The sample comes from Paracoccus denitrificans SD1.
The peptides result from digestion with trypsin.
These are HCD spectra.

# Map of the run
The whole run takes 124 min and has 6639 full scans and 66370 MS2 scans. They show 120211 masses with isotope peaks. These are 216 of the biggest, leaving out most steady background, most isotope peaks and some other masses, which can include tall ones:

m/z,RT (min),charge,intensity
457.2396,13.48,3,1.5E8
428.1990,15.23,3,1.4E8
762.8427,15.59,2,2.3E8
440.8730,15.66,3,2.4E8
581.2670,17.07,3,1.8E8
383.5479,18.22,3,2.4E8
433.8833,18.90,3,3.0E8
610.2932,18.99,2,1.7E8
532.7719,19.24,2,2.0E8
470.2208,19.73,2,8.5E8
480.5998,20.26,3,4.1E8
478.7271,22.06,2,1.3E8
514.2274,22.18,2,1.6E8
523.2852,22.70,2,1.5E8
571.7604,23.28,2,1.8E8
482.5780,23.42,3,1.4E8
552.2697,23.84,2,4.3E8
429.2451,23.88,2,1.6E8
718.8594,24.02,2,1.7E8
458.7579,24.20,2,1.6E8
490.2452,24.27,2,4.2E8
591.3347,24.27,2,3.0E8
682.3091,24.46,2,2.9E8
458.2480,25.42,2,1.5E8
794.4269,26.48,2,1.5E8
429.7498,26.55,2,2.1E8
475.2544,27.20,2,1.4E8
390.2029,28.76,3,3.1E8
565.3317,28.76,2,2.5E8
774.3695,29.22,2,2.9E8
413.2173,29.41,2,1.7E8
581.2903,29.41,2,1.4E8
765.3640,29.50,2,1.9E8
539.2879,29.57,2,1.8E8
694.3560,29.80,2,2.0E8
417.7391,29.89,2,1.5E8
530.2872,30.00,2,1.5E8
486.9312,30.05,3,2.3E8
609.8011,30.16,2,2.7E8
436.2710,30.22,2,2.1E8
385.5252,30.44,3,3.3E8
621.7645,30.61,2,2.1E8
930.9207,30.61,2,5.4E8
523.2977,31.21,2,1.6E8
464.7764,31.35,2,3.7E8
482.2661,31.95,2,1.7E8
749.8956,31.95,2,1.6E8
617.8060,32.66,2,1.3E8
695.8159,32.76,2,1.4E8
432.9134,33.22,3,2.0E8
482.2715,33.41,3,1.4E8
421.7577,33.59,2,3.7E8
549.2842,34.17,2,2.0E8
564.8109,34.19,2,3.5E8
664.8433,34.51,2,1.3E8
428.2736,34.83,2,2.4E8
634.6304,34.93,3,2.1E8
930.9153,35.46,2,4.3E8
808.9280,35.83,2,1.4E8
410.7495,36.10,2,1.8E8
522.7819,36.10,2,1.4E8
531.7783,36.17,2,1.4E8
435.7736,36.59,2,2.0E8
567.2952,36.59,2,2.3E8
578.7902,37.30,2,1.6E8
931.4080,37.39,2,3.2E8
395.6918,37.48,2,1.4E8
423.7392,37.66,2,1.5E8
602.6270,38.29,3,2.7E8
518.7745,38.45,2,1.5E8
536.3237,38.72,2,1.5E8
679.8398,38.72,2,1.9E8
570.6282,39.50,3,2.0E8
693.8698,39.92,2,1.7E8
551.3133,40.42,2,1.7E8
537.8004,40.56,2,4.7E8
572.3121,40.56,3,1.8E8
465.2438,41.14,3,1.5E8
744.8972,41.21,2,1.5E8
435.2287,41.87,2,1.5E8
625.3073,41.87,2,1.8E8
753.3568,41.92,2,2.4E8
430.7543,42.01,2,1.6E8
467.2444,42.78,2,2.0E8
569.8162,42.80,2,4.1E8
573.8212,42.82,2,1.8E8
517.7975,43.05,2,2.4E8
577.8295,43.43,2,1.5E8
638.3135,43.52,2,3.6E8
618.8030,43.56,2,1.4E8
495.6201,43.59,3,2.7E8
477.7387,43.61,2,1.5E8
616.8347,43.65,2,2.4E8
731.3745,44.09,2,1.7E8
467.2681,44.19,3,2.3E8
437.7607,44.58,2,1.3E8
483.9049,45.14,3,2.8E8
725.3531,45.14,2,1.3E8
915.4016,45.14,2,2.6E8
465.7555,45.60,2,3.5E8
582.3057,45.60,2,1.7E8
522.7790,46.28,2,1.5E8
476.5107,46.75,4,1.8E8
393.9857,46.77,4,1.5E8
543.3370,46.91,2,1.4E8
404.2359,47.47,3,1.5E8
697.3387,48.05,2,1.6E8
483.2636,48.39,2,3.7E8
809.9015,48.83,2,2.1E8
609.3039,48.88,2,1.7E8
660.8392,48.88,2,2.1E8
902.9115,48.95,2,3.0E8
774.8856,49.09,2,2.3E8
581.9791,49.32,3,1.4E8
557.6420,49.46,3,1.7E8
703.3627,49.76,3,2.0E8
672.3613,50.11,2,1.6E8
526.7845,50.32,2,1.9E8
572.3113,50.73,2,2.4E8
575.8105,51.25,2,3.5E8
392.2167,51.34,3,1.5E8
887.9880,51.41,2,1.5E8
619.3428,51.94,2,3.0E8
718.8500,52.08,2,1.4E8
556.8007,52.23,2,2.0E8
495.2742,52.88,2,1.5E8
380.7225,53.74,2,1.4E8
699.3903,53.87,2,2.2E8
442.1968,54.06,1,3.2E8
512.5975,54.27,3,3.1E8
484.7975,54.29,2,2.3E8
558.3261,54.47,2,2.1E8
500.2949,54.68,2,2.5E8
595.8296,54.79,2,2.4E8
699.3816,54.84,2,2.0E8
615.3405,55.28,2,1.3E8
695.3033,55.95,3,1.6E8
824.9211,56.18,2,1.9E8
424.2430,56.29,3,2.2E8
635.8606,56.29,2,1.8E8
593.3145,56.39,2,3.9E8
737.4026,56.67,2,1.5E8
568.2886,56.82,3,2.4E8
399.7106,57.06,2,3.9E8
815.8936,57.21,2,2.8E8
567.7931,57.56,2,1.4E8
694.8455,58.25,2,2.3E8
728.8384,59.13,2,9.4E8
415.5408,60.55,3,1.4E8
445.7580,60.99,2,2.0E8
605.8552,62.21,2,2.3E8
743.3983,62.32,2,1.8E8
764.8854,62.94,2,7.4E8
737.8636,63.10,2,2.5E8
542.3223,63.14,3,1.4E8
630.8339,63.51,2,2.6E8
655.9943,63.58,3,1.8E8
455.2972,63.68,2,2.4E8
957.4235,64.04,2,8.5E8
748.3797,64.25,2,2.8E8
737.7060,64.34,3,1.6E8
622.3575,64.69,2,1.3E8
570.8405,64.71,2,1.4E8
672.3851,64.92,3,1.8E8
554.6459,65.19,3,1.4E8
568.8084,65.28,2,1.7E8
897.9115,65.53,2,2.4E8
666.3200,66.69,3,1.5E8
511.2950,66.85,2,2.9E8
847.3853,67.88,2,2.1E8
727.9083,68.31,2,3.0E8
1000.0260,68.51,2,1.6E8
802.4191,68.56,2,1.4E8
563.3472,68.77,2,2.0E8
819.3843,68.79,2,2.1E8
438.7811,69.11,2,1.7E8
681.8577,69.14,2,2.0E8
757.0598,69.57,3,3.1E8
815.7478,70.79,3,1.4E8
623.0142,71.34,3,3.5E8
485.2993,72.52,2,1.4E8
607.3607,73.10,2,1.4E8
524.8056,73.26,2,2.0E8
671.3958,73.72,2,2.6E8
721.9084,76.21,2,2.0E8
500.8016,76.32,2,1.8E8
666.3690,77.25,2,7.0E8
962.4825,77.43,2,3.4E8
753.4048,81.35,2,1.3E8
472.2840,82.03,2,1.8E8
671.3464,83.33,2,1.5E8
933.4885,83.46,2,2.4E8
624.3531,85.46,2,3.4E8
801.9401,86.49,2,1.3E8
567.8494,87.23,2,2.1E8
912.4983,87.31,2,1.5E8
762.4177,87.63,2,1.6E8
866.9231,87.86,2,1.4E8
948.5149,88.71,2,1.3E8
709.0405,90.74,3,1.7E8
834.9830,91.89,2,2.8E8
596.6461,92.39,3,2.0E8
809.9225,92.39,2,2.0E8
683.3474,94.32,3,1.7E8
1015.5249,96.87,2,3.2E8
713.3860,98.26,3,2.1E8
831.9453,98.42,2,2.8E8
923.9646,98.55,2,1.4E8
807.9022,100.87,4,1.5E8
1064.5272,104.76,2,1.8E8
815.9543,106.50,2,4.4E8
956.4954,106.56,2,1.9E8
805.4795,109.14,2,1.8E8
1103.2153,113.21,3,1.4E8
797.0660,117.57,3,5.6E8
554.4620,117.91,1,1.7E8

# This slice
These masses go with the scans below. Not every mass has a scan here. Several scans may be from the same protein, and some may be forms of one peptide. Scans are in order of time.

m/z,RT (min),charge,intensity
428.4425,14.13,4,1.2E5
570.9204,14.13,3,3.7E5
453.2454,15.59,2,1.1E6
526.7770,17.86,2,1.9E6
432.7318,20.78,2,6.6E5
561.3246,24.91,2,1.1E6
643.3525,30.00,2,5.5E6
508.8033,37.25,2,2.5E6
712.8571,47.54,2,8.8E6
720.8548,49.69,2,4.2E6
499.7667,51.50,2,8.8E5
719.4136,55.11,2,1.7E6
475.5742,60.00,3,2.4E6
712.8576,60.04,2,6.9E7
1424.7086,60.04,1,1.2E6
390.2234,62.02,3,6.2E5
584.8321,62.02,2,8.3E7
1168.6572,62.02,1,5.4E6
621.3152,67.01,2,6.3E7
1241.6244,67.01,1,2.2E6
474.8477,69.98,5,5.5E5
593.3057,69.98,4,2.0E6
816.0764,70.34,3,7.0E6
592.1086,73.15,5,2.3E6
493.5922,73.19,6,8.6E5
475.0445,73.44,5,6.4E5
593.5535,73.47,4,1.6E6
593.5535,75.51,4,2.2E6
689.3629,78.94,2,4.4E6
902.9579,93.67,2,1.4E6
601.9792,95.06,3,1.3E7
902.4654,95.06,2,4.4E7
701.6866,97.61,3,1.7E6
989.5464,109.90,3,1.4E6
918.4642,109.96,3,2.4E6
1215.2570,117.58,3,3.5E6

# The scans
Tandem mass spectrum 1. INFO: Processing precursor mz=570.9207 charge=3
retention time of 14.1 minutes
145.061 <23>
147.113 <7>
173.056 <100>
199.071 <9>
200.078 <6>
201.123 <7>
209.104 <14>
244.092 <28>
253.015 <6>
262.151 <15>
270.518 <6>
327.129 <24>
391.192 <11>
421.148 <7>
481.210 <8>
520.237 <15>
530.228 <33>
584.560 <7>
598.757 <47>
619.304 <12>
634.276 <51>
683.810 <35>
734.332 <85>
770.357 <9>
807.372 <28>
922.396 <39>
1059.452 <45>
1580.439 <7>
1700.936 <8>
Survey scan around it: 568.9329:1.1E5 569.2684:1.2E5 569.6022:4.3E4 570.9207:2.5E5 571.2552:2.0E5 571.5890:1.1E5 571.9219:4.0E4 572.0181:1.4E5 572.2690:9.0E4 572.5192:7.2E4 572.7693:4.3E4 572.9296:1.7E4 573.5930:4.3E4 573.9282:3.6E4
Candidate: DGATVAHHDGMVEESR, very high, 99%
Source protein: Multiple monosaccharide ABC transporter ATP-binding protein (Pden_2746, A1B5N6)
Labelled peaks: 145.061 is a2, 173.056 is b2, 201.123 is internal-TV, 209.104 is internal-AH, 244.092 is b3, 262.151 is y2, 327.129 is b4-H2O, 391.192 is y3, 481.210 is b10²⁺, 520.237 is y4, 530.228 is y9²⁺, 598.757 is y10²⁺, 619.304 is y5, 634.276 is y11²⁺, 683.810 is y12²⁺, 734.332 is y13²⁺, 807.372 is y7, 922.396 is y8, 1059.452 is y9

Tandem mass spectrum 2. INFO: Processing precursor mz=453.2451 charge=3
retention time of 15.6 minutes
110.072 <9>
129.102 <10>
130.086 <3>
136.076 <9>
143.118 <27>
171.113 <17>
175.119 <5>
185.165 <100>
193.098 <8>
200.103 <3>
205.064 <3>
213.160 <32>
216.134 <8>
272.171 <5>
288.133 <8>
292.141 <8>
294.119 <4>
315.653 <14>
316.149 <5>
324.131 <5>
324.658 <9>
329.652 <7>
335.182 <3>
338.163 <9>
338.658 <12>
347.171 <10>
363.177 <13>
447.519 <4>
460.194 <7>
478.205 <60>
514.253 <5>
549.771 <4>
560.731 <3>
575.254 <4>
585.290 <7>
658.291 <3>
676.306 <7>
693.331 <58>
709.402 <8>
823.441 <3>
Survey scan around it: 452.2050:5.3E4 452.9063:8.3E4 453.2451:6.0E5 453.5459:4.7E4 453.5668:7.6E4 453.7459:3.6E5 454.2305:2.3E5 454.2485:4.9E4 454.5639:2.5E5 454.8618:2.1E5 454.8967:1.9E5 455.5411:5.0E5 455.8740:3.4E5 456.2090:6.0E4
Candidate: none found

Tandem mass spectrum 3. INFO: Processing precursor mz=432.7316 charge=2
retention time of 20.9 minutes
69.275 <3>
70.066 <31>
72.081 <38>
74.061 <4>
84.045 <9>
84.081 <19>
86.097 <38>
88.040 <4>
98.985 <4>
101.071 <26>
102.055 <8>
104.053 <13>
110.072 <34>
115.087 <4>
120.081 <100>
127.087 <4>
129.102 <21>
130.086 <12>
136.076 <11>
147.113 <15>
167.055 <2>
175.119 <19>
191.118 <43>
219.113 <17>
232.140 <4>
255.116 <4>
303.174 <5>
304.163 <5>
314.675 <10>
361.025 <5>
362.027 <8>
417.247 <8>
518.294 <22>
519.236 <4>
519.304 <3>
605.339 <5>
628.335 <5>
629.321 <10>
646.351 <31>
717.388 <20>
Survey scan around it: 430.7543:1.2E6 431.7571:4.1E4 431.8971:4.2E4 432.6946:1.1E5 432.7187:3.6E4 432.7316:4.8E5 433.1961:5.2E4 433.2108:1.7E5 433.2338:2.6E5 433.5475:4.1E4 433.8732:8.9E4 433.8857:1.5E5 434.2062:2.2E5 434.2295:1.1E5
Candidate: FAQTLER, very high, 99%
Source protein: Isocitrate dehydrogenase [NADP] (Pden_2961, A1B6A1)
Labelled peaks: 74.061 is imm T, 84.045 is imm E-H2O, 86.097 is imm L/I, 101.071 is imm Q, 102.055 is imm E, 120.081 is imm F, 175.119 is y1, 191.118 is a2, 219.113 is b2, 304.163 is y2, 314.675 is y5-H2O²⁺, 417.247 is y3, 518.294 is y4, 628.335 is y5-H2O, 629.321 is y5-NH3, 646.351 is y5, 717.388 is y6

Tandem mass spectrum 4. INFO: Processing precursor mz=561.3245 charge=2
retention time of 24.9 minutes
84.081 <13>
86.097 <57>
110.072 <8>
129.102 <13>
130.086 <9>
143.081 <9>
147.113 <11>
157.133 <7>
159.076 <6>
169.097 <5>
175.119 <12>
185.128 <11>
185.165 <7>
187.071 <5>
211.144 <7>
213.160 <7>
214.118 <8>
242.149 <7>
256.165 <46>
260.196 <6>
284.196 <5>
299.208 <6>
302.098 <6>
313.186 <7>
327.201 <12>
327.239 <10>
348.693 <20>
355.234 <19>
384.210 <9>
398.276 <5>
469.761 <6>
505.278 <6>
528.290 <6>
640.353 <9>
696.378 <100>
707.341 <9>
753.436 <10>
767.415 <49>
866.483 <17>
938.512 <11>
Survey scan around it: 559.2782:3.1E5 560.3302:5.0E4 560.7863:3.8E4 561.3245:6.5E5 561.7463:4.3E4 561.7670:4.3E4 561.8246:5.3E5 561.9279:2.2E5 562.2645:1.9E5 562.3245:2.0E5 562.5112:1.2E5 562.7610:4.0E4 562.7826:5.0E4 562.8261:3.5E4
Candidate: AALVAPAGQPAR, very high, 99%
Source protein: Probable branched-chain-amino-acid aminotransferase (Pden_4434, A1BAF4)
Labelled peaks: 86.097 is imm L/I, 143.081 is b2, 157.133 is internal-AL-CO, 169.097 is internal-AP, 175.119 is y1, 185.128 is internal-AL, 185.165 is internal-LV-CO, 213.160 is internal-LV, 256.165 is b3, 284.196 is internal-ALV, 327.239 is a4, 348.693 is y7²⁺, 355.234 is b4, 384.210 is y8²⁺, 528.290 is y5, 696.378 is y7, 767.415 is y8, 866.483 is y9

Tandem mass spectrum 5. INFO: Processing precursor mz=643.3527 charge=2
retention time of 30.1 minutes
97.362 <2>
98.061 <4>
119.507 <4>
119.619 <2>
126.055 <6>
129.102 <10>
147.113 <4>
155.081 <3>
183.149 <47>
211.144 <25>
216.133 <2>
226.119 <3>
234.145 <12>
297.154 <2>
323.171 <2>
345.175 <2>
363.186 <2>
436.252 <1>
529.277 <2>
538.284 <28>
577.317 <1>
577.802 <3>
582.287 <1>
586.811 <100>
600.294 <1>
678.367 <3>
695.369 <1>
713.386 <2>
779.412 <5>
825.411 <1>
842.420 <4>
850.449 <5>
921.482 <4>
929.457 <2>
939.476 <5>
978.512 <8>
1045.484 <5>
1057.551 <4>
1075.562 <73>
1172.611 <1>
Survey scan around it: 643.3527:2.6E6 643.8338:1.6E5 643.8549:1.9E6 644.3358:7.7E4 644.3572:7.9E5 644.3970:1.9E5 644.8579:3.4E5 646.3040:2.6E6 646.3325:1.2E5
Candidate: LPPGAATTTLESK, very high, 99%
Source protein: Thioesterase domain-containing protein (Pden_2725, A1B5L5)
Labelled peaks: 129.102 is y1-H2O, 147.113 is y1, 155.081 is internal-PG, 183.149 is a2, 211.144 is b2, 216.133 is y2-H2O, 226.119 is internal-PGA, 234.145 is y2, 297.154 is internal-PGAA, 323.171 is internal-PPGA, 345.175 is y3-H2O, 363.186 is y3, 436.252 is b5, 529.277 is y11-H2O²⁺, 538.284 is y11²⁺, 577.317 is y5, 577.802 is y12-H2O²⁺, 586.811 is y12²⁺, 678.367 is y6, 779.412 is y7, 850.449 is y8, 921.482 is y9, 978.512 is y10, 1057.551 is y11-H2O, 1075.562 is y11, 1172.611 is y12

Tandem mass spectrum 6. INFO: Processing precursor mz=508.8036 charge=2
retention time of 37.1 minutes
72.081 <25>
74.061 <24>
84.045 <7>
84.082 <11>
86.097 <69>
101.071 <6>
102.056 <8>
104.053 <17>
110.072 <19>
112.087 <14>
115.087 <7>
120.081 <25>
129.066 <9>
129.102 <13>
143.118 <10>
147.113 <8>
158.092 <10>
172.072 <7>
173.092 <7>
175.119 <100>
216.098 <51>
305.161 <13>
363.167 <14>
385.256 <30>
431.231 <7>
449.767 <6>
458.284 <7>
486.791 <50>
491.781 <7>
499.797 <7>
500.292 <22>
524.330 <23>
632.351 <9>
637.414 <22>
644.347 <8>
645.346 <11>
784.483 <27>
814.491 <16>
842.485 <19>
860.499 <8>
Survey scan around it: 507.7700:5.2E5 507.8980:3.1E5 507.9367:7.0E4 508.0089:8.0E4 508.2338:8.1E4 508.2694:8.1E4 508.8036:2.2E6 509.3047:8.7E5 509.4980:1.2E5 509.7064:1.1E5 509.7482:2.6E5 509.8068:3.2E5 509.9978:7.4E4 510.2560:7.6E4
Candidate: TNFLRPIR, very high, 98%
Source protein: Thioesterase domain-containing protein (Pden_2725, A1B5L5)
Labelled peaks: 74.061 is a1, 86.097 is imm L/I, 112.087 is imm R-NH3, 120.081 is imm F, 158.092 is y1-NH3, 175.119 is y1, 216.098 is b2, 363.167 is b3, 385.256 is y3, 449.767 is y7-NH3²⁺, 458.284 is y7²⁺, 499.797 is prec-H2O²⁺, 500.292 is prec-NH3²⁺, 524.330 is y4-NH3, 632.351 is b5, 637.414 is y5-NH3, 784.483 is y6-NH3, 814.491 is a7, 842.485 is b7

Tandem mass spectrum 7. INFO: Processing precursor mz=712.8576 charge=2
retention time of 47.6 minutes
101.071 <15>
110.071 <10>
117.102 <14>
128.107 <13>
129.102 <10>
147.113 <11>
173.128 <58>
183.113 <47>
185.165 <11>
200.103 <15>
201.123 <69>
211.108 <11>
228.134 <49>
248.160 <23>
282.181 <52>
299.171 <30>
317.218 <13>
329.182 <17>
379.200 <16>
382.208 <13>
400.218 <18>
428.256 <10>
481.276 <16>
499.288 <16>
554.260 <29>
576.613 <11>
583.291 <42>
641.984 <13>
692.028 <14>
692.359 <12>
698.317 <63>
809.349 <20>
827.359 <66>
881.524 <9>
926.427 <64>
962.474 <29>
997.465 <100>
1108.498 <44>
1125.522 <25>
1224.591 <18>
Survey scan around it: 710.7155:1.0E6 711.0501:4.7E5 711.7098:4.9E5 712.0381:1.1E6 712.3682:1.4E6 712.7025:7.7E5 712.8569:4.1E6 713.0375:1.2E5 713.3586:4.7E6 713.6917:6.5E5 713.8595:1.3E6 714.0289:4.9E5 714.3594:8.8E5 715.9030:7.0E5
Candidate: VTVQAVEDGFMTK, very high, 99%
Source protein: Isocitrate dehydrogenase [NADP] (Pden_2961, A1B6A1)
Labelled peaks: 101.071 is imm Q, 129.102 is y1-H2O, 147.113 is y1, 173.128 is a2, 183.113 is b2-H2O, 200.103 is internal-QA, 201.123 is b2, 228.134 is internal-VQ, 248.160 is y2, 282.181 is b3-H2O, 299.171 is internal-VQA, 329.182 is internal-TVQ, 379.200 is y3, 400.218 is internal-TVQA, 481.276 is b5-H2O, 499.288 is b5, 554.260 is y10-H2O²⁺, 583.291 is y5, 698.317 is y6, 809.349 is y7-H2O, 827.359 is y7, 926.427 is y8, 997.465 is y9, 1108.498 is y10-NH3, 1125.522 is y10, 1224.591 is y11

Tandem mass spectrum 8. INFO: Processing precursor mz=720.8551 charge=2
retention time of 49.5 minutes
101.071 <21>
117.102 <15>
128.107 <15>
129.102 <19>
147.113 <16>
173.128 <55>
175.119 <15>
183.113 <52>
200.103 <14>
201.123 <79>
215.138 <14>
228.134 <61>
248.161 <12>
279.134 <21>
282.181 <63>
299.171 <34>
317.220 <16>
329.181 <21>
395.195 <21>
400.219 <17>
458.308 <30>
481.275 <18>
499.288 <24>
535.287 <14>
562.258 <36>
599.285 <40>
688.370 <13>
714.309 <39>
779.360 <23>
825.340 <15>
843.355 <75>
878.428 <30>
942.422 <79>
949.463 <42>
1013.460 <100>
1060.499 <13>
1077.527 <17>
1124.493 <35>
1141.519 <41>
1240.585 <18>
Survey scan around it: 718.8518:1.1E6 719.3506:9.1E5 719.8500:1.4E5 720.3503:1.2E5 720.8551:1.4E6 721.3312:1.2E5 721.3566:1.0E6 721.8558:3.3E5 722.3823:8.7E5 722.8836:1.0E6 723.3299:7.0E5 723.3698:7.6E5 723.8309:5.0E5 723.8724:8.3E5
Compared with scan 7, the neutral mass is about 15.99 Da heavier. Recurring here: that scan's b2, b5, y1 and y2. Shifted by that mass: scan 7's y3 to 395.195, y5 to 599.285, y6 to 714.309, y7 to 843.355, y8 to 942.422.
Candidate: VTVQAVEDGFM(ox)TK, very high, 99%
Source protein: Isocitrate dehydrogenase [NADP] (Pden_2961, A1B6A1)
Labelled peaks: 101.071 is imm Q, 129.102 is y1-H2O, 147.113 is y1, 173.128 is a2, 183.113 is b2-H2O, 200.103 is internal-QA, 201.123 is b2, 228.134 is internal-VQ, 248.161 is y2, 282.181 is b3-H2O, 299.171 is internal-VQA, 329.181 is internal-TVQ, 395.195 is y3, 400.219 is internal-TVQA, 481.275 is b5-H2O, 499.288 is b5, 535.287 is y5-CH4SO, 562.258 is y10-H2O²⁺, 599.285 is y5, 714.309 is y6, 779.360 is y7-CH4SO, 825.340 is y7-H2O, 843.355 is y7, 878.428 is y8-CH4SO, 942.422 is y8, 949.463 is y9-CH4SO, 1013.460 is y9, 1077.527 is y10-CH4SO, 1124.493 is y10-NH3, 1141.519 is y10, 1240.585 is y11

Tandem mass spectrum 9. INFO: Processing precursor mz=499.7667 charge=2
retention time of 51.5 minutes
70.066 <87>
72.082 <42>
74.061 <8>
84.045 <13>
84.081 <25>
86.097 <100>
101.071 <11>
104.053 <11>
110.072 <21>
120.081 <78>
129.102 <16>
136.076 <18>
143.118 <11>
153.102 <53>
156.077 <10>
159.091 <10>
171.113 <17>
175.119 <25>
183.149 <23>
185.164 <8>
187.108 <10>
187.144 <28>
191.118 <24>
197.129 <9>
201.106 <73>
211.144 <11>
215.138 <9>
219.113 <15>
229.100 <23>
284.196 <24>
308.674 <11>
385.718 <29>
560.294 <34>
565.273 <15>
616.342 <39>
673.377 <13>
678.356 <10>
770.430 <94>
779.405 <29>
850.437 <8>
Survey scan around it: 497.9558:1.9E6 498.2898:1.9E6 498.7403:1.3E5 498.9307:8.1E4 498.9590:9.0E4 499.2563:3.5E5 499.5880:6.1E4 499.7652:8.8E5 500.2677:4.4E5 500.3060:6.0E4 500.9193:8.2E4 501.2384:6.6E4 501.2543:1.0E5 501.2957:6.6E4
Candidate: PMPLWAQR, high, 95%
Source protein: Branched-chain amino acid transport (Pden_0430, A1AZ50)
Labelled peaks: 70.066 is imm P, 84.045 is imm Q-NH3, 86.097 is imm L/I, 101.071 is imm Q, 104.053 is imm M, 159.091 is imm W, 175.119 is y1, 183.149 is internal-PL-CO, 201.106 is a2, 211.144 is internal-PL, 229.100 is b2, 385.718 is y6²⁺, 560.294 is y4, 673.377 is y5, 770.430 is y6

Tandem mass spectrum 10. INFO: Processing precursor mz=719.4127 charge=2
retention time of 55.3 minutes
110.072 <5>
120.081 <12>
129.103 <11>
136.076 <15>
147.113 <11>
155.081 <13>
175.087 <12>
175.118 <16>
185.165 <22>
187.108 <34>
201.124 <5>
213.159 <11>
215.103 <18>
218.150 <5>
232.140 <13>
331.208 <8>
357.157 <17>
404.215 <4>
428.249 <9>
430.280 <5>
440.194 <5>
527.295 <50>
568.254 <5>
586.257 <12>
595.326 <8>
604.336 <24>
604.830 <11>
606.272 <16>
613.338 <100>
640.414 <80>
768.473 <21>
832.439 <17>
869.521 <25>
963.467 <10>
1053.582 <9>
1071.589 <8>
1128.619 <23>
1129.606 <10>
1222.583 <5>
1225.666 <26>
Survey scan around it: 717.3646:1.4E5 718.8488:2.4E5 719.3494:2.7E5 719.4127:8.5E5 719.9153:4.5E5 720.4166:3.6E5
Candidate: none found

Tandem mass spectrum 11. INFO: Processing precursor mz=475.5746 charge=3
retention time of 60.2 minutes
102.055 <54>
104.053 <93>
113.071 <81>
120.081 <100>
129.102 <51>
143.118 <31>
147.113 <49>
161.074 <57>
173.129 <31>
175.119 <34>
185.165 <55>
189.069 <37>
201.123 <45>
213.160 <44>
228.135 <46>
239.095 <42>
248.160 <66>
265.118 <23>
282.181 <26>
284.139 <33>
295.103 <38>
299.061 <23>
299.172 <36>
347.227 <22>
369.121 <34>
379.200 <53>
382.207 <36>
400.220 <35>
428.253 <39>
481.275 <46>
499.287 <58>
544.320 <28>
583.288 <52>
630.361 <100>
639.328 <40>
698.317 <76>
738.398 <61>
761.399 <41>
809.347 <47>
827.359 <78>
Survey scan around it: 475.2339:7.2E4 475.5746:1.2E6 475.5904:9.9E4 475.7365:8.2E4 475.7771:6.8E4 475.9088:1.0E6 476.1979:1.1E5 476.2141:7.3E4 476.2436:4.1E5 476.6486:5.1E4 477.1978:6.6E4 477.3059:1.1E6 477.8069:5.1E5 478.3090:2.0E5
Same neutral mass as scan 7, in a different charge state, but 13 min later. The peaks in common include that scan's b2, b5, y1, y2, y3, y5, y6 and y7.
Candidate: VTVQAVEDGFMTK, very high, 99%
Source protein: Isocitrate dehydrogenase [NADP] (Pden_2961, A1B6A1)
Labelled peaks: 102.055 is imm E, 104.053 is imm M, 120.081 is imm F, 129.102 is y1-H2O, 147.113 is y1, 173.129 is a2, 201.123 is b2, 228.135 is internal-VQ, 248.160 is y2, 282.181 is b3-H2O, 299.172 is internal-VQA, 379.200 is y3, 400.220 is internal-TVQA, 428.253 is b4, 481.275 is b5-H2O, 499.287 is b5, 583.288 is y5, 698.317 is y6, 809.347 is y7-H2O, 827.359 is y7

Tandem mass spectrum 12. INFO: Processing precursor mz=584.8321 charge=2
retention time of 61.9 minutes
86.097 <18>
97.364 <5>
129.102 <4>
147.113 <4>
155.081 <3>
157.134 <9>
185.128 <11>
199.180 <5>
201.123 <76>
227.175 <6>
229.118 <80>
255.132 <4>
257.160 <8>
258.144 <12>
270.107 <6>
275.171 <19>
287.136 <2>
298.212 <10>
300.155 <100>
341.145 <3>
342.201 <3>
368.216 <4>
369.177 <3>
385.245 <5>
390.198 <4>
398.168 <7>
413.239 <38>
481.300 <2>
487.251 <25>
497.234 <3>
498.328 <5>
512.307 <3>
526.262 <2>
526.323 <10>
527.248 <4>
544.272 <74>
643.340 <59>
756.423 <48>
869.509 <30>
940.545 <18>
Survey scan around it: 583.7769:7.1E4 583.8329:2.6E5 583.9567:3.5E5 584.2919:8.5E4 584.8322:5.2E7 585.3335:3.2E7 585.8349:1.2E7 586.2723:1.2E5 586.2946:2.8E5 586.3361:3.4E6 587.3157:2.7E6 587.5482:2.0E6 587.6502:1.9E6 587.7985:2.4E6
Candidate: DLALLVGPDQK, very high, 99%
Source protein: Isocitrate dehydrogenase [NADP] (Pden_2961, A1B6A1)
Labelled peaks: 86.097 is imm L/I, 129.102 is y1-H2O, 147.113 is y1, 155.081 is internal-GP, 157.134 is internal-LA-CO, 185.128 is internal-LA, 199.180 is internal-LL-CO, 201.123 is a2, 227.175 is internal-LL, 229.118 is b2, 257.160 is y2-H2O, 258.144 is y2-NH3, 270.107 is internal-GPD, 275.171 is y2, 298.212 is internal-LAL, 300.155 is b3, 341.145 is internal-PDQ, 369.177 is internal-VGPD, 385.245 is a4, 390.198 is y3, 398.168 is internal-GPDQ, 413.239 is b4, 487.251 is y4, 498.328 is a5, 526.262 is y5-H2O, 526.323 is b5, 527.248 is y5-NH3, 544.272 is y5, 643.340 is y6, 756.423 is y7, 869.509 is y8, 940.545 is y9

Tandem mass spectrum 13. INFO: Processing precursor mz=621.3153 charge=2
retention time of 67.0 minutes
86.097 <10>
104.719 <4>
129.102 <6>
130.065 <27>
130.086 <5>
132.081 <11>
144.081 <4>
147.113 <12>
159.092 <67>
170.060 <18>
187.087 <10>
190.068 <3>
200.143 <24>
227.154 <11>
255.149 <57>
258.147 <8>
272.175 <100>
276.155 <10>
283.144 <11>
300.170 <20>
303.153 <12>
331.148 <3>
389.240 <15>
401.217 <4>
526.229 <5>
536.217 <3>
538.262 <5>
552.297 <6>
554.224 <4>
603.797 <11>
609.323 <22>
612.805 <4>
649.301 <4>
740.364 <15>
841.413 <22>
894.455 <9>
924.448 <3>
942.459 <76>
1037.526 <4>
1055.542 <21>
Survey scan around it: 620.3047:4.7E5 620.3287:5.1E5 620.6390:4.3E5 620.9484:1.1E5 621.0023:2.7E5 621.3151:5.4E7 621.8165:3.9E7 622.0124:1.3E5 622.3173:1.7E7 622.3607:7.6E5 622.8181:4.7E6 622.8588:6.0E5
Candidate: WLTTMGYLEK, very high, 99%
Source protein: Isocitrate dehydrogenase [NADP] (Pden_2961, A1B6A1)
Labelled peaks: 86.097 is imm L/I, 129.102 is y1-H2O, 130.086 is y1-NH3, 147.113 is y1, 159.092 is imm W, 258.147 is y2-H2O, 272.175 is a2, 276.155 is y2, 300.170 is b2, 389.240 is y3, 401.217 is b3, 552.297 is y4, 609.323 is y5, 612.805 is prec-NH3²⁺, 740.364 is y6, 841.413 is y7, 924.448 is y8-H2O, 942.459 is y8, 1037.526 is y9-H2O, 1055.542 is y9

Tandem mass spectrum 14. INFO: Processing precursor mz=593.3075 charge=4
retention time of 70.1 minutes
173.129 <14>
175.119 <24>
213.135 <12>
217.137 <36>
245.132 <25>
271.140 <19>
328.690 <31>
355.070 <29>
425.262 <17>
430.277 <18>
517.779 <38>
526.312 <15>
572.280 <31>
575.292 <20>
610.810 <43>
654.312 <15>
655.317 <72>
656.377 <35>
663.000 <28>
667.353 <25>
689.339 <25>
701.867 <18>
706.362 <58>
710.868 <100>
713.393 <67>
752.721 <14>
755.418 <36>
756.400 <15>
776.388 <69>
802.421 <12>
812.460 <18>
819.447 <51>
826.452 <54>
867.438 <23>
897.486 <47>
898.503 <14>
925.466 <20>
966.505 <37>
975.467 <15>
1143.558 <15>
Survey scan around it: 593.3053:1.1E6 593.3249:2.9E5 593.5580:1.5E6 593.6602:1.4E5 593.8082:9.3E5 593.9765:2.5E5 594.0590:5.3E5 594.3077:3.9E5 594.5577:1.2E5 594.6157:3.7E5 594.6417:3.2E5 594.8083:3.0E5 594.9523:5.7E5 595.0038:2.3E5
Candidate: NGVLHGGAIMSLADHAAGTATHLR, very high, 99%
Source protein: Thioesterase domain-containing protein (Pden_2725, A1B5L5)
Labelled peaks: 175.119 is y1, 213.135 is y3²⁺, 217.137 is internal-IM-CO, 245.132 is internal-IM, 271.140 is b3, 425.262 is y3, 517.779 is y10²⁺, 526.312 is y4, 575.292 is y11²⁺, 610.810 is y12²⁺, 663.000 is y20³⁺, 667.353 is y13²⁺, 689.339 is b8-NH3, 701.867 is y14-H2O²⁺, 706.362 is b8, 710.868 is y14²⁺, 752.721 is y23³⁺, 755.418 is y7, 776.388 is y15²⁺, 802.421 is b9-NH3, 819.447 is b9, 826.452 is y8, 897.486 is y9, 925.466 is y19²⁺

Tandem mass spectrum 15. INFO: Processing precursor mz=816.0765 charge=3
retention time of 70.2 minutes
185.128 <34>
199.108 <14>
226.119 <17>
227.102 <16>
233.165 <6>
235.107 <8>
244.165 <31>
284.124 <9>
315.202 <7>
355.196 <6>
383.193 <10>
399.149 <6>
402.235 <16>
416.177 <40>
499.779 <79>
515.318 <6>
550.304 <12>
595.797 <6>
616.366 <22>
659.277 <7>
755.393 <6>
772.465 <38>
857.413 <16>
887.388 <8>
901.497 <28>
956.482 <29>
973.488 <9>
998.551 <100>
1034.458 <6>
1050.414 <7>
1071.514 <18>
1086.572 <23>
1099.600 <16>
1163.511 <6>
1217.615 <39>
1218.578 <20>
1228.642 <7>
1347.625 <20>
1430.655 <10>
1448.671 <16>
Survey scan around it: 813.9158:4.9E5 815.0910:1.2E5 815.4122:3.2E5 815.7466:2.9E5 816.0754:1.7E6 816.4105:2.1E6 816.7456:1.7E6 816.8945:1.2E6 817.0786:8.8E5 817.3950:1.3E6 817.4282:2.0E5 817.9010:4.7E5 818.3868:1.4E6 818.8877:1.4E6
Candidate: no peptide assigned
Some peaks fit a peptide that may have been co-isolated: LALGYSHDVNFETPEGVTISAPK, 3+, precursor 815.75. Ions: 185.128 is b2, 244.165 is y2, 315.202 is y3, 402.235 is y4, 515.318 is y5, 616.366 is y6, 857.413 is b8, 901.497 is y9, 956.482 is b9, 998.551 is y10, 1099.600 is y11, 1228.642 is y12

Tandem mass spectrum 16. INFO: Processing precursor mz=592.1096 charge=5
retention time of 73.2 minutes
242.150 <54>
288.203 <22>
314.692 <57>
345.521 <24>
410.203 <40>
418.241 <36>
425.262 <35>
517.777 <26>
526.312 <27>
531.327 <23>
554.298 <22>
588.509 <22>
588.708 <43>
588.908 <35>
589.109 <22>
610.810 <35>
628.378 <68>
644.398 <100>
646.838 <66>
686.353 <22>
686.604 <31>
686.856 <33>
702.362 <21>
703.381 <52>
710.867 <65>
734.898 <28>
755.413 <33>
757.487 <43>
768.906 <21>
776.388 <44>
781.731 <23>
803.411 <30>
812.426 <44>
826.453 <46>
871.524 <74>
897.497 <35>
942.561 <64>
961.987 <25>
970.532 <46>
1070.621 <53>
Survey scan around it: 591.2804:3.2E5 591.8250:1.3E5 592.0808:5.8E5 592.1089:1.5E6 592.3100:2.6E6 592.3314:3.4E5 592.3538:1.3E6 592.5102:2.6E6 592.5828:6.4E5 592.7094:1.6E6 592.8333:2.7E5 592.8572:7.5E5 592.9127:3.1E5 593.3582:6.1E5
Relative to scan 14, this peptide measures about 586.31 Da heavier. Recurring here: scan 14's y4, y7, y8, y9, y10²⁺, y12²⁺, y14²⁺ and y15²⁺.
Candidate: TLTNRN(deam)GVLHGGAIMSLADHAAGTATHLR, high, 85%; else TLTN(deam)RNGVLHGGAIMSLADHAAGTATHLR, very low, 15%
Positional isomers that this scan does not fully resolve.
Source protein: Thioesterase domain-containing protein (Pden_2725, A1B5L5)
Labelled peaks for the first candidate: 242.150 is internal-GAI, 288.203 is y2, 345.521 is y10³⁺, 425.262 is y3, 517.777 is y10²⁺, 526.312 is y4, 554.298 is b10²⁺, 588.509 is prec-H2O⁵⁺, 588.708 is prec-NH3⁵⁺, 588.908 is prec-NH3⁵⁺ M+1, 589.109 is prec-NH3⁵⁺ M+2, 610.810 is y12²⁺, 646.838 is b13²⁺, 703.381 is b14²⁺, 710.867 is y14²⁺, 755.413 is y7, 768.906 is b15²⁺, 776.388 is y15²⁺, 803.411 is b16-H2O²⁺, 826.453 is y8, 897.497 is y9, 961.987 is b19²⁺, 970.532 is b9

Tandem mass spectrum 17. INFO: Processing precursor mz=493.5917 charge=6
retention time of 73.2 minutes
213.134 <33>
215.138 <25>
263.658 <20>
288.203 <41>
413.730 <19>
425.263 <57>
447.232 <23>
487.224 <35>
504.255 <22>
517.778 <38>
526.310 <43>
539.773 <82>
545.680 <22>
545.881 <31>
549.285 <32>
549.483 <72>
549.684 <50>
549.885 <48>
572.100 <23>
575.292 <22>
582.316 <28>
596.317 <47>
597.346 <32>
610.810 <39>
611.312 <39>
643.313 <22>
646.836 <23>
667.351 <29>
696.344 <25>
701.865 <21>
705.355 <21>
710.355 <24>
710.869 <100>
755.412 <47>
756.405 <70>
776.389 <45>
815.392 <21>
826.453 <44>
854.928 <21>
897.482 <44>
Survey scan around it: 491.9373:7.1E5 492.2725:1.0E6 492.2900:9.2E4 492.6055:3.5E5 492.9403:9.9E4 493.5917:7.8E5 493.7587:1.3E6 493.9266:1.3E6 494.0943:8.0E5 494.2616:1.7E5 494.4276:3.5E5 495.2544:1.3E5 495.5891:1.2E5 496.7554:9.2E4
Same neutral mass as scan 16, at another charge and at about the same time. Shared peaks include that scan's y4, y7, y8, y9, y10²⁺, y12²⁺, y14²⁺ and y15²⁺.
Candidate: TLTNRN(deam)GVLHGGAIMSLADHAAGTATHLR, moderate, 75%; else TLTN(deam)RNGVLHGGAIMSLADHAAGTATHLR, very low, 15%
Positional isomers that this scan does not fully resolve.
Source protein: Thioesterase domain-containing protein (Pden_2725, A1B5L5)
Labelled peaks for the first candidate: 213.134 is y3²⁺, 215.138 is b2, 263.658 is y4²⁺, 288.203 is y2, 413.730 is y8²⁺, 425.263 is y3, 487.224 is internal-TNRN(deam), 517.778 is y10²⁺, 526.310 is y4, 575.292 is y11²⁺, 597.346 is y5, 610.810 is y12²⁺, 611.312 is y12²⁺ M+1, 646.836 is b13²⁺, 667.351 is y13²⁺, 701.865 is y14-H2O²⁺, 710.869 is y14²⁺, 755.412 is y7, 776.389 is y15²⁺, 826.453 is y8, 897.482 is y9

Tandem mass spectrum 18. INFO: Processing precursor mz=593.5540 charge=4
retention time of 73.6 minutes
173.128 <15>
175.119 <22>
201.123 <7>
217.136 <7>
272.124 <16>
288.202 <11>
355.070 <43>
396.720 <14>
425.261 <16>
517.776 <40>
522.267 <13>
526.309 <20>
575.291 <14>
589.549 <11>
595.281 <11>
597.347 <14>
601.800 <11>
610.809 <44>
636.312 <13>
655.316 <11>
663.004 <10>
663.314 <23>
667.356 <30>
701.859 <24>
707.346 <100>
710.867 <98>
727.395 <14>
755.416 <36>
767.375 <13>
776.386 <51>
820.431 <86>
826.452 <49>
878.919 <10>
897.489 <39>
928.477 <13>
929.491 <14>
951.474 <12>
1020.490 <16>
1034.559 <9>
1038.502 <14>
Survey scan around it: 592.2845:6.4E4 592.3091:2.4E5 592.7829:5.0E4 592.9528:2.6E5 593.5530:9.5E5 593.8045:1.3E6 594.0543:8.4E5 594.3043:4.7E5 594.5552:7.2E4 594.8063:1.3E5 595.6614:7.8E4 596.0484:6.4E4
Compared with scan 14, this peptide measures about 0.99 Da heavier. The peaks in common include that scan's y9, y10²⁺, y11²⁺, y12²⁺, y13²⁺, y14²⁺, y15²⁺ and y20³⁺. Shifted by that mass: that scan's b3 to 272.124, b8 to 707.346, b9 to 820.431.
Candidate: N(deam)GVLHGGAIMSLADHAAGTATHLR, very high, 98%
Source protein: Thioesterase domain-containing protein (Pden_2725, A1B5L5)
Labelled peaks: 173.128 is internal-SL-CO, 175.119 is y1, 201.123 is internal-SL, 272.124 is b3, 288.202 is y2, 425.261 is y3, 517.776 is y10²⁺, 522.267 is b5, 526.309 is y4, 575.291 is y11²⁺, 597.347 is y5, 601.800 is y12-H2O²⁺, 610.809 is y12²⁺, 636.312 is b7, 663.004 is y20³⁺, 667.356 is y13²⁺, 701.859 is y14-H2O²⁺, 707.346 is b8, 710.867 is y14²⁺, 755.416 is y7, 767.375 is y15-H2O²⁺, 776.386 is y15²⁺, 820.431 is b9, 826.452 is y8, 878.919 is b19-H2O²⁺, 897.489 is y9, 951.474 is b10, 1020.490 is b11-H2O, 1038.502 is b11

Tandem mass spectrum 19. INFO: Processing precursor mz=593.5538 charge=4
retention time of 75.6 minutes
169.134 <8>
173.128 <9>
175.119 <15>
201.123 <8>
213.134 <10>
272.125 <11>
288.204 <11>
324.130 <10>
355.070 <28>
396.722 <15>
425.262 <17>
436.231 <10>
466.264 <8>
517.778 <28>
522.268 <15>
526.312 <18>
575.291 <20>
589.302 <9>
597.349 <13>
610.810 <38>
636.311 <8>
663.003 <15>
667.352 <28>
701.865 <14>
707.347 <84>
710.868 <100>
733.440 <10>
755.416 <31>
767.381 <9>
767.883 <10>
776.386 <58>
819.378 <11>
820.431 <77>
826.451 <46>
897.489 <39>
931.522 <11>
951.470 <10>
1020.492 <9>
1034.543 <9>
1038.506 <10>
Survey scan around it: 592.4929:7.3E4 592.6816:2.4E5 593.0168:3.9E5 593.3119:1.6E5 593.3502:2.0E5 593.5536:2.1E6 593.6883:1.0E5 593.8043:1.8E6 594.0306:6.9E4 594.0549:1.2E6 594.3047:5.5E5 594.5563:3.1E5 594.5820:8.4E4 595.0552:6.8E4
Same precursor as scan 18, but 2 min later. Shared peaks include scan 18's y9, y10²⁺, y11²⁺, y12²⁺, y13²⁺, y14²⁺, y15²⁺ and y20³⁺.
Candidate: N(deam)GVLHGGAIMSLADHAAGTATHLR, very high, 98%
Source protein: Thioesterase domain-containing protein (Pden_2725, A1B5L5)
Labelled peaks: 173.128 is internal-SL-CO, 175.119 is y1, 201.123 is internal-SL, 213.134 is y3²⁺, 272.125 is b3, 288.204 is y2, 324.130 is internal-ADH, 425.262 is y3, 517.778 is y10²⁺, 522.268 is b5, 526.312 is y4, 575.291 is y11²⁺, 589.302 is prec-NH3⁴⁺, 597.349 is y5, 610.810 is y12²⁺, 636.311 is b7, 663.003 is y20³⁺, 667.352 is y13²⁺, 701.865 is y14-H2O²⁺, 707.347 is b8, 710.868 is y14²⁺, 755.416 is y7, 767.381 is y15-H2O²⁺, 767.883 is y15-H2O²⁺ M+1, 776.386 is y15²⁺, 820.431 is b9, 826.451 is y8, 897.489 is y9, 951.470 is b10, 1020.492 is b11-H2O, 1034.543 is y10, 1038.506 is b11

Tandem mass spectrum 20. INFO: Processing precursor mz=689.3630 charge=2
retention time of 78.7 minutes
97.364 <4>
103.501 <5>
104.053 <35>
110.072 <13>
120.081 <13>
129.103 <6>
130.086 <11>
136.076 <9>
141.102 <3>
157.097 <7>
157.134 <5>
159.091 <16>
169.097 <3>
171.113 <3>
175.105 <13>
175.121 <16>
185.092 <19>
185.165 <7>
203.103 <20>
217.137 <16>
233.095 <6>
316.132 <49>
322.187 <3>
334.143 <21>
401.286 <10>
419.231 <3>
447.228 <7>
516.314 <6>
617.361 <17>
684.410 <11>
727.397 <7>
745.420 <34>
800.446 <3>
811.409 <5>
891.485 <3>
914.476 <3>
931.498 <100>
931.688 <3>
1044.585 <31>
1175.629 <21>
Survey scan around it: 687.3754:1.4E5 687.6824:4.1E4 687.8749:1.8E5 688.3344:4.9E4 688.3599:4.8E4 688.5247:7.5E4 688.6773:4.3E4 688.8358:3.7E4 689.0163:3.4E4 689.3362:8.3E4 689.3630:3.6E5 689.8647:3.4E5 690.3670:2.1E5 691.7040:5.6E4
Candidate: TTMIWQTDILR, very high, 99%
Source protein: Thioesterase domain-containing protein (Pden_2725, A1B5L5)
Labelled peaks: 104.053 is imm M, 159.091 is imm W, 175.105 is a2, 175.121 is y1, 185.092 is b2-H2O, 203.103 is b2, 233.095 is internal-TM, 316.132 is b3-H2O, 334.143 is b3, 401.286 is y3, 419.231 is a4, 447.228 is b4, 516.314 is y4, 617.361 is y5, 745.420 is y6, 914.476 is y7-NH3, 931.498 is y7, 1044.585 is y8, 1175.629 is y9

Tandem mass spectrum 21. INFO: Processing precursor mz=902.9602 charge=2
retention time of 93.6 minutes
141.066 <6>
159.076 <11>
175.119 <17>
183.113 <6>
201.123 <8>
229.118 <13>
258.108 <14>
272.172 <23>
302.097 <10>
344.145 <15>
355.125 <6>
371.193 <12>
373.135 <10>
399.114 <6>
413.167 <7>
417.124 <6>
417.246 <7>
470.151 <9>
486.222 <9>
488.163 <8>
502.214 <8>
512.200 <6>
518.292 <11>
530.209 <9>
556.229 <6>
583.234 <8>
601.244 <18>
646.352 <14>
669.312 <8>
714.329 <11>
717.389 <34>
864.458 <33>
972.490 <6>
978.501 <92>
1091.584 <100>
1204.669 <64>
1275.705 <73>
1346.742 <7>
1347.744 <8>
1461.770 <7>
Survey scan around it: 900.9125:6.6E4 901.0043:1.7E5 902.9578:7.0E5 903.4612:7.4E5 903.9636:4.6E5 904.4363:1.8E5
Against scan 3, this peptide measures about 940.46 Da heavier. Shared peaks include scan 3's y1, y3, y4, y5 and y6.
Candidate: LDDN(deam)AALLNFAQTLER, very high, 98%
Source protein: Isocitrate dehydrogenase [NADP] (Pden_2961, A1B6A1)
Labelled peaks: 175.119 is y1, 201.123 is a2, 229.118 is b2, 258.108 is internal-N(deam)AA, 302.097 is internal-DN(deam)A, 344.145 is b3, 371.193 is internal-N(deam)AAL, 373.135 is internal-DN(deam)AA, 417.124 is internal-DDN(deam)A, 417.246 is y3, 502.214 is a5, 512.200 is b5-H2O, 518.292 is y4, 530.209 is b5, 583.234 is b6-H2O, 601.244 is b6, 646.352 is y5, 714.329 is b7, 717.389 is y6, 864.458 is y7, 978.501 is y8, 1091.584 is y9, 1204.669 is y10, 1275.705 is y11, 1346.742 is y12, 1347.744 is y12 M+1, 1461.770 is y13

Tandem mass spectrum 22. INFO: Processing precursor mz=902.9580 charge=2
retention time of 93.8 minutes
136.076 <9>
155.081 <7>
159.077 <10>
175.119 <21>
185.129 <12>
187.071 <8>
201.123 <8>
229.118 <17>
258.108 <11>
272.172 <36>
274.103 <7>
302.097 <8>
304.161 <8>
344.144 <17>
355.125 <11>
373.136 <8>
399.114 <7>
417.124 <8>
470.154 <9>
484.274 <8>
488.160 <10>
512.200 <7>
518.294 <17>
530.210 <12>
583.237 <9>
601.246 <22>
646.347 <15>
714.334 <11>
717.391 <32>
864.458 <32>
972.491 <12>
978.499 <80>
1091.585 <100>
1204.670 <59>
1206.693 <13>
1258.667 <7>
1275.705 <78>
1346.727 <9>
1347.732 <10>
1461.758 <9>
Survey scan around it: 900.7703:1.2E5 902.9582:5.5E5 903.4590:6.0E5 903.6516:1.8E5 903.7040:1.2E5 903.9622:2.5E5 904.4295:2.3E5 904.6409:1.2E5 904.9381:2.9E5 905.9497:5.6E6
The same precursor as scan 21 and at about the same time. Shared peaks include scan 21's y5, y6, y7, y8, y9, y10, y11 and y13.
Candidate: LDDN(deam)AALLNFAQTLER, high, 90%
Source protein: Isocitrate dehydrogenase [NADP] (Pden_2961, A1B6A1)
Labelled peaks: 159.077 is internal-N(deam)A-CO, 175.119 is y1, 185.129 is internal-AL, 187.071 is internal-N(deam)A, 201.123 is a2, 229.118 is b2, 258.108 is internal-N(deam)AA, 302.097 is internal-DN(deam)A, 304.161 is y2, 344.144 is b3, 373.136 is internal-DN(deam)AA, 417.124 is internal-DDN(deam)A, 512.200 is b5-H2O, 518.294 is y4, 530.210 is b5, 583.237 is b6-H2O, 601.246 is b6, 646.347 is y5, 714.334 is b7, 717.391 is y6, 864.458 is y7, 978.499 is y8, 1091.585 is y9, 1204.670 is y10, 1258.667 is y11-NH3, 1275.705 is y11, 1461.758 is y13

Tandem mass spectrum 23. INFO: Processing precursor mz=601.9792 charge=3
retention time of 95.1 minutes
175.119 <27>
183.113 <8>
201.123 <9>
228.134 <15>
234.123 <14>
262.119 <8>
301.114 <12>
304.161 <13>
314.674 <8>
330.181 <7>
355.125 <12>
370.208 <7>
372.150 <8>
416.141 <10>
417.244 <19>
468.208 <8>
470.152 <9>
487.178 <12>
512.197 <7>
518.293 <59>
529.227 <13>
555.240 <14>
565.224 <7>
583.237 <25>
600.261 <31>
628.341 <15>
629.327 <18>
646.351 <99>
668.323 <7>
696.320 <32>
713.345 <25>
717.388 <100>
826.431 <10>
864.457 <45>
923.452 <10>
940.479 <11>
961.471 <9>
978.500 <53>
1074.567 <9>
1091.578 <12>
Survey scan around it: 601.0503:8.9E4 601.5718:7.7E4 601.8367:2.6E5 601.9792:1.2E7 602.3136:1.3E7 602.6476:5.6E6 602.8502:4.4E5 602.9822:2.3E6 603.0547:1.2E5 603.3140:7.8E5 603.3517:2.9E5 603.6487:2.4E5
Compared with scan 22, the neutral mass is about 0.99 Da lighter. The peaks in common include that scan's y1, y2, y4, y5, y6, y7, y8 and y9. Shifted by that mass: scan 22's b5 to 529.227, b6 to 600.261, b7 to 713.345.
Candidate: LDDNAALLNFAQTLER, very high, 99%
Source protein: Isocitrate dehydrogenase [NADP] (Pden_2961, A1B6A1)
Labelled peaks: 175.119 is y1, 201.123 is a2, 228.134 is internal-LN, 234.123 is internal-NF-CO, 262.119 is internal-NF, 301.114 is internal-DNA, 304.161 is y2, 314.674 is y5-H2O²⁺, 370.208 is internal-NAAL, 372.150 is internal-DNAA, 416.141 is internal-DDNA, 417.244 is y3, 512.197 is b5-NH3, 518.293 is y4, 529.227 is b5, 583.237 is b6-NH3, 600.261 is b6, 628.341 is y5-H2O, 629.327 is y5-NH3, 646.351 is y5, 696.320 is b7-NH3, 713.345 is b7, 717.388 is y6, 826.431 is b8, 864.457 is y7, 923.452 is b9-NH3, 940.479 is b9, 961.471 is y8-NH3, 978.500 is y8, 1074.567 is y9-NH3, 1091.578 is y9

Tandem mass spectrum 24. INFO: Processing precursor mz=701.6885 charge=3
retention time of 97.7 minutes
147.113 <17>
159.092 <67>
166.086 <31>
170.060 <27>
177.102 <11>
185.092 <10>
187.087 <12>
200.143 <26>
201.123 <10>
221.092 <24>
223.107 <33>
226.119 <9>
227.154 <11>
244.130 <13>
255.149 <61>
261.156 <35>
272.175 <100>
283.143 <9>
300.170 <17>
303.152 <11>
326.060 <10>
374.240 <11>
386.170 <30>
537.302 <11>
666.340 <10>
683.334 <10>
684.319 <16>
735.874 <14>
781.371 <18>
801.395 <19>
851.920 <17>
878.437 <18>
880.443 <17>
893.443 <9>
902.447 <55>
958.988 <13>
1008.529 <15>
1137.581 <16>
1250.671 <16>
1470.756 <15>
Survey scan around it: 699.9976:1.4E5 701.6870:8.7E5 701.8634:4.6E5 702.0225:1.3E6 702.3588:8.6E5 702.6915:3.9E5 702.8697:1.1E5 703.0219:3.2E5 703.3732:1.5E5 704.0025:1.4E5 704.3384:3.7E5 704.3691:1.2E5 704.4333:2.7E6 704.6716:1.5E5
Compared with scan 13, the neutral mass is about 861.43 Da heavier. Shared peaks include scan 13's b2 and y1. Shifted by that mass: that scan's y2 to 1137.581 (y9 here), y3 to 1250.671 (y10 here), y5 to 1470.756 (y12 here).
Candidate: WLTTMGYLEKVDEYLNK, very high, 99%
Source protein: Isocitrate dehydrogenase [NADP] (Pden_2961, A1B6A1)
Labelled peaks: 147.113 is y1, 159.092 is imm W, 221.092 is internal-GY, 244.130 is y2-NH3, 261.156 is y2, 272.175 is a2, 300.170 is b2, 374.240 is y3, 537.302 is y4, 666.340 is y5, 735.874 is y12²⁺, 781.371 is y6, 801.395 is y13²⁺, 851.920 is y14²⁺, 880.443 is y7, 893.443 is y15-H2O²⁺, 902.447 is y15²⁺, 958.988 is y16²⁺, 1008.529 is y8, 1137.581 is y9, 1250.671 is y10, 1470.756 is y12

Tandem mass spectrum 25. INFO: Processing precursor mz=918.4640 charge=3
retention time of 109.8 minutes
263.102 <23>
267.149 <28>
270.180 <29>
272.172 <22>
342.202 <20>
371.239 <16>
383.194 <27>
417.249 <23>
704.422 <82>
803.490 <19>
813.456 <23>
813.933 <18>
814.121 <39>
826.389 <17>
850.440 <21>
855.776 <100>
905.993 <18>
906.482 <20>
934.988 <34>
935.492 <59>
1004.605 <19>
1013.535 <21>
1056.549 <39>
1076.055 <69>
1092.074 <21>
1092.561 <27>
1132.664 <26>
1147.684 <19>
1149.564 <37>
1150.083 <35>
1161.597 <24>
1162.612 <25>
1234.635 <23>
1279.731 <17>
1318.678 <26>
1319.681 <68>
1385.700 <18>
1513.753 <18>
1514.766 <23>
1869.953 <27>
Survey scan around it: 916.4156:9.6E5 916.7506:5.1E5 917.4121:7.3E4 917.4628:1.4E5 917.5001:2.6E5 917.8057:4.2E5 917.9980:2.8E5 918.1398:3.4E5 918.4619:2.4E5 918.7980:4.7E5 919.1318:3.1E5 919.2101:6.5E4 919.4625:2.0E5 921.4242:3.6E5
Candidate: GMPGIDASDVALLGASHGGWTVMELLR, high, 90%
Source protein: Dienelactone hydrolase (Pden_0643, A1AZR1)
Labelled peaks: 813.933 is y15²⁺, 855.776 is y25³⁺, 905.993 is y17²⁺, 1056.549 is y20²⁺, 1092.074 is y21²⁺, 1149.564 is y22²⁺, 1161.597 is y10, 1234.635 is y24²⁺, 1385.700 is y12, 1513.753 is y14, 1514.766 is y14 M+1

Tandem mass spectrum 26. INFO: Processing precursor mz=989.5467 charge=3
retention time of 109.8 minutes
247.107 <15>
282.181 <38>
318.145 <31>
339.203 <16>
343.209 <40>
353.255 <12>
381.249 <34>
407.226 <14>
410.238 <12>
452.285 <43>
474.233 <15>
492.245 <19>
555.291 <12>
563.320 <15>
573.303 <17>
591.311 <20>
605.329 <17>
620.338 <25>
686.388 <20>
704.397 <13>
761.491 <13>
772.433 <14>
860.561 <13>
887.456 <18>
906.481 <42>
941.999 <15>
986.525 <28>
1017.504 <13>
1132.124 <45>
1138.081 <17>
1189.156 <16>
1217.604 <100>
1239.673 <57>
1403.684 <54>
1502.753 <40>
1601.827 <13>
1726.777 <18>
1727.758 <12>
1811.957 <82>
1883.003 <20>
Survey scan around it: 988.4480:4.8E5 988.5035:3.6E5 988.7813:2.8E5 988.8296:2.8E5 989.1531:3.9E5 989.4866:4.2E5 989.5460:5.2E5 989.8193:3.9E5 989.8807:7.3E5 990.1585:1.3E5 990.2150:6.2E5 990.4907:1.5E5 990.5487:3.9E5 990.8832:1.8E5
Candidate: YTAVGVLPAIVAPLVVWPAATHGQPDPAR, high, 90%
Source protein: Branched-chain amino acid transport (Pden_0430, A1AZ50)
Labelled peaks: 247.107 is b2-H2O, 282.181 is internal-LPA, 318.145 is b3-H2O, 343.209 is y3, 381.249 is internal-VLPA, 452.285 is internal-PAIVA, 474.233 is b5-H2O, 492.245 is b5, 555.291 is y5, 563.320 is a6, 573.303 is b6-H2O, 591.311 is b6, 686.388 is b7-H2O, 704.397 is b7, 906.481 is y17²⁺, 941.999 is y18²⁺, 1132.124 is y22²⁺, 1217.604 is y12, 1403.684 is y13, 1502.753 is y14, 1601.827 is y15, 1811.957 is y17, 1883.003 is y18

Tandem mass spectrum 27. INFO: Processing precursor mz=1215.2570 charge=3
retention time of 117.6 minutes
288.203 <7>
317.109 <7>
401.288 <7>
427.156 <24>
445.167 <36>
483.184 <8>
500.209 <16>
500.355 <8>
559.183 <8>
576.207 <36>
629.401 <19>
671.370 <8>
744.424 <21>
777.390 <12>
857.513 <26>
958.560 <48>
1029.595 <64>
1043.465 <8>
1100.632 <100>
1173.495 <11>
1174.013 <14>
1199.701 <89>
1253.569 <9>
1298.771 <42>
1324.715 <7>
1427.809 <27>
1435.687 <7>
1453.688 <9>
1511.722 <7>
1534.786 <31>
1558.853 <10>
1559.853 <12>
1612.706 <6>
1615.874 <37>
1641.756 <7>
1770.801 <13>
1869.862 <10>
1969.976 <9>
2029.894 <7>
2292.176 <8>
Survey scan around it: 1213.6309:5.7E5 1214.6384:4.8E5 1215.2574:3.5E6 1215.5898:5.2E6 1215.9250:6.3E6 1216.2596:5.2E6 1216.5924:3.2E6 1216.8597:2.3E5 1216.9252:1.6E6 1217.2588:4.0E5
Candidate: NDSQMPAAIEAHSPYSESLGMEVVAATLDEVILR, very high, 99%
Source protein: Thioesterase domain-containing protein (Pden_2725, A1B5L5)
Labelled peaks: 288.203 is y2, 317.109 is b3, 401.288 is y3, 427.156 is b4-H2O, 445.167 is b4, 500.355 is y4, 559.183 is b5-NH3, 576.207 is b5, 629.401 is y5, 744.424 is y6, 857.513 is y7, 958.560 is y8, 1029.595 is y9, 1043.465 is b20²⁺, 1100.632 is y10, 1173.495 is b22²⁺, 1199.701 is y11, 1298.771 is y12, 1427.809 is y13, 1534.786 is y29²⁺, 1558.853 is y14, 1559.853 is y14 M+1, 1612.706 is b15, 1615.874 is y15, 2292.176 is y21

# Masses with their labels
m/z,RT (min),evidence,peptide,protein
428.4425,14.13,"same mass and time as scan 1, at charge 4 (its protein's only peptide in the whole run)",DGATVAHHDGMVEESR,Multiple monosaccharide ABC transporter ATP-binding protein (A1B5N6) (rests on one peptide)
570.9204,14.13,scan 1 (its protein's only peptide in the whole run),DGATVAHHDGMVEESR,Multiple monosaccharide ABC transporter ATP-binding protein (A1B5N6) (rests on one peptide)
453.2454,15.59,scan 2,unlabelled,-
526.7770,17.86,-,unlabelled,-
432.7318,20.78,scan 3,FAQTLER,Isocitrate dehydrogenase [NADP] (A1B6A1)
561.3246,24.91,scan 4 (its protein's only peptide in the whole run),AALVAPAGQPAR,Probable branched-chain-amino-acid aminotransferase (A1BAF4) (rests on one peptide)
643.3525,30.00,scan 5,LPPGAATTTLESK,Thioesterase domain-containing protein (A1B5L5)
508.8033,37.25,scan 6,TNFLRPIR,Thioesterase domain-containing protein (A1B5L5)
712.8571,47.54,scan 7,VTVQAVEDGFMTK,Isocitrate dehydrogenase [NADP] (A1B6A1)
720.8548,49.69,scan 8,VTVQAVEDGFM(ox)TK,Isocitrate dehydrogenase [NADP] (A1B6A1)
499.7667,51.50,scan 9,PMPLWAQR,Branched-chain amino acid transport (A1AZ50)
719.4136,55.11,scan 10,unlabelled,-
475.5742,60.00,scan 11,VTVQAVEDGFMTK,Isocitrate dehydrogenase [NADP] (A1B6A1)
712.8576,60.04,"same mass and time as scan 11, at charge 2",VTVQAVEDGFMTK,Isocitrate dehydrogenase [NADP] (A1B6A1)
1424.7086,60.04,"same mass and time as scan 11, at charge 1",VTVQAVEDGFMTK,Isocitrate dehydrogenase [NADP] (A1B6A1)
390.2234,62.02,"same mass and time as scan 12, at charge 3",DLALLVGPDQK,Isocitrate dehydrogenase [NADP] (A1B6A1)
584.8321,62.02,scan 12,DLALLVGPDQK,Isocitrate dehydrogenase [NADP] (A1B6A1)
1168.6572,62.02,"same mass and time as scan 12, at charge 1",DLALLVGPDQK,Isocitrate dehydrogenase [NADP] (A1B6A1)
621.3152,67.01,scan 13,WLTTMGYLEK,Isocitrate dehydrogenase [NADP] (A1B6A1)
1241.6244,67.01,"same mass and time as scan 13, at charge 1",WLTTMGYLEK,Isocitrate dehydrogenase [NADP] (A1B6A1)
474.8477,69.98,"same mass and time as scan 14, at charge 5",NGVLHGGAIMSLADHAAGTATHLR,Thioesterase domain-containing protein (A1B5L5)
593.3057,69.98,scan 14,NGVLHGGAIMSLADHAAGTATHLR,Thioesterase domain-containing protein (A1B5L5)
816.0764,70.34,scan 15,unlabelled,-
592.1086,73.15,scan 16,TLTNRN(deam)GVLHGGAIMSLADHAAGTATHLR (site uncertain),Thioesterase domain-containing protein (A1B5L5)
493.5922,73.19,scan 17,TLTNRN(deam)GVLHGGAIMSLADHAAGTATHLR (site uncertain),Thioesterase domain-containing protein (A1B5L5)
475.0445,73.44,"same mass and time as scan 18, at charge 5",N(deam)GVLHGGAIMSLADHAAGTATHLR,Thioesterase domain-containing protein (A1B5L5)
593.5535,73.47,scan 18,N(deam)GVLHGGAIMSLADHAAGTATHLR,Thioesterase domain-containing protein (A1B5L5)
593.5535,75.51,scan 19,N(deam)GVLHGGAIMSLADHAAGTATHLR,Thioesterase domain-containing protein (A1B5L5)
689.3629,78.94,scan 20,TTMIWQTDILR,Thioesterase domain-containing protein (A1B5L5)
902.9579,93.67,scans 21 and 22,LDDN(deam)AALLNFAQTLER,Isocitrate dehydrogenase [NADP] (A1B6A1)
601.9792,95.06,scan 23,LDDNAALLNFAQTLER,Isocitrate dehydrogenase [NADP] (A1B6A1)
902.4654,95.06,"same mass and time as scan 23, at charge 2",LDDNAALLNFAQTLER,Isocitrate dehydrogenase [NADP] (A1B6A1)
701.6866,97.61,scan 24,WLTTMGYLEKVDEYLNK,Isocitrate dehydrogenase [NADP] (A1B6A1)
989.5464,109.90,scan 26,YTAVGVLPAIVAPLVVWPAATHGQPDPAR,Branched-chain amino acid transport (A1AZ50)
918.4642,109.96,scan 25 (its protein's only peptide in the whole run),GMPGIDASDVALLGASHGGWTVMELLR,Dienelactone hydrolase (A1AZR1) (rests on one peptide)
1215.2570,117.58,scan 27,NDSQMPAAIEAHSPYSESLGMEVVAATLDEVILR,Thioesterase domain-containing protein (A1B5L5)

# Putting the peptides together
- Scans 3, 7, 8, 11, 12, 13, 21, 22, 23 and 24: 6 peptides of Isocitrate dehydrogenase [NADP] (Pden_2961, A1B6A1). These scans cover residues 344-400 of its 404 residues.
- Scans 5, 6, 14, 16, 17, 18, 19, 20 and 27: 6 peptides of Thioesterase domain-containing protein (Pden_2725, A1B5L5). These scans cover residues 2-35, 41-90 and 107-117 of its 139 residues.
- Scans 9 and 26: 2 peptides of Branched-chain amino acid transport (Pden_0430, A1AZ50). These scans cover residues 35-42 and 46-74 of its 110 residues.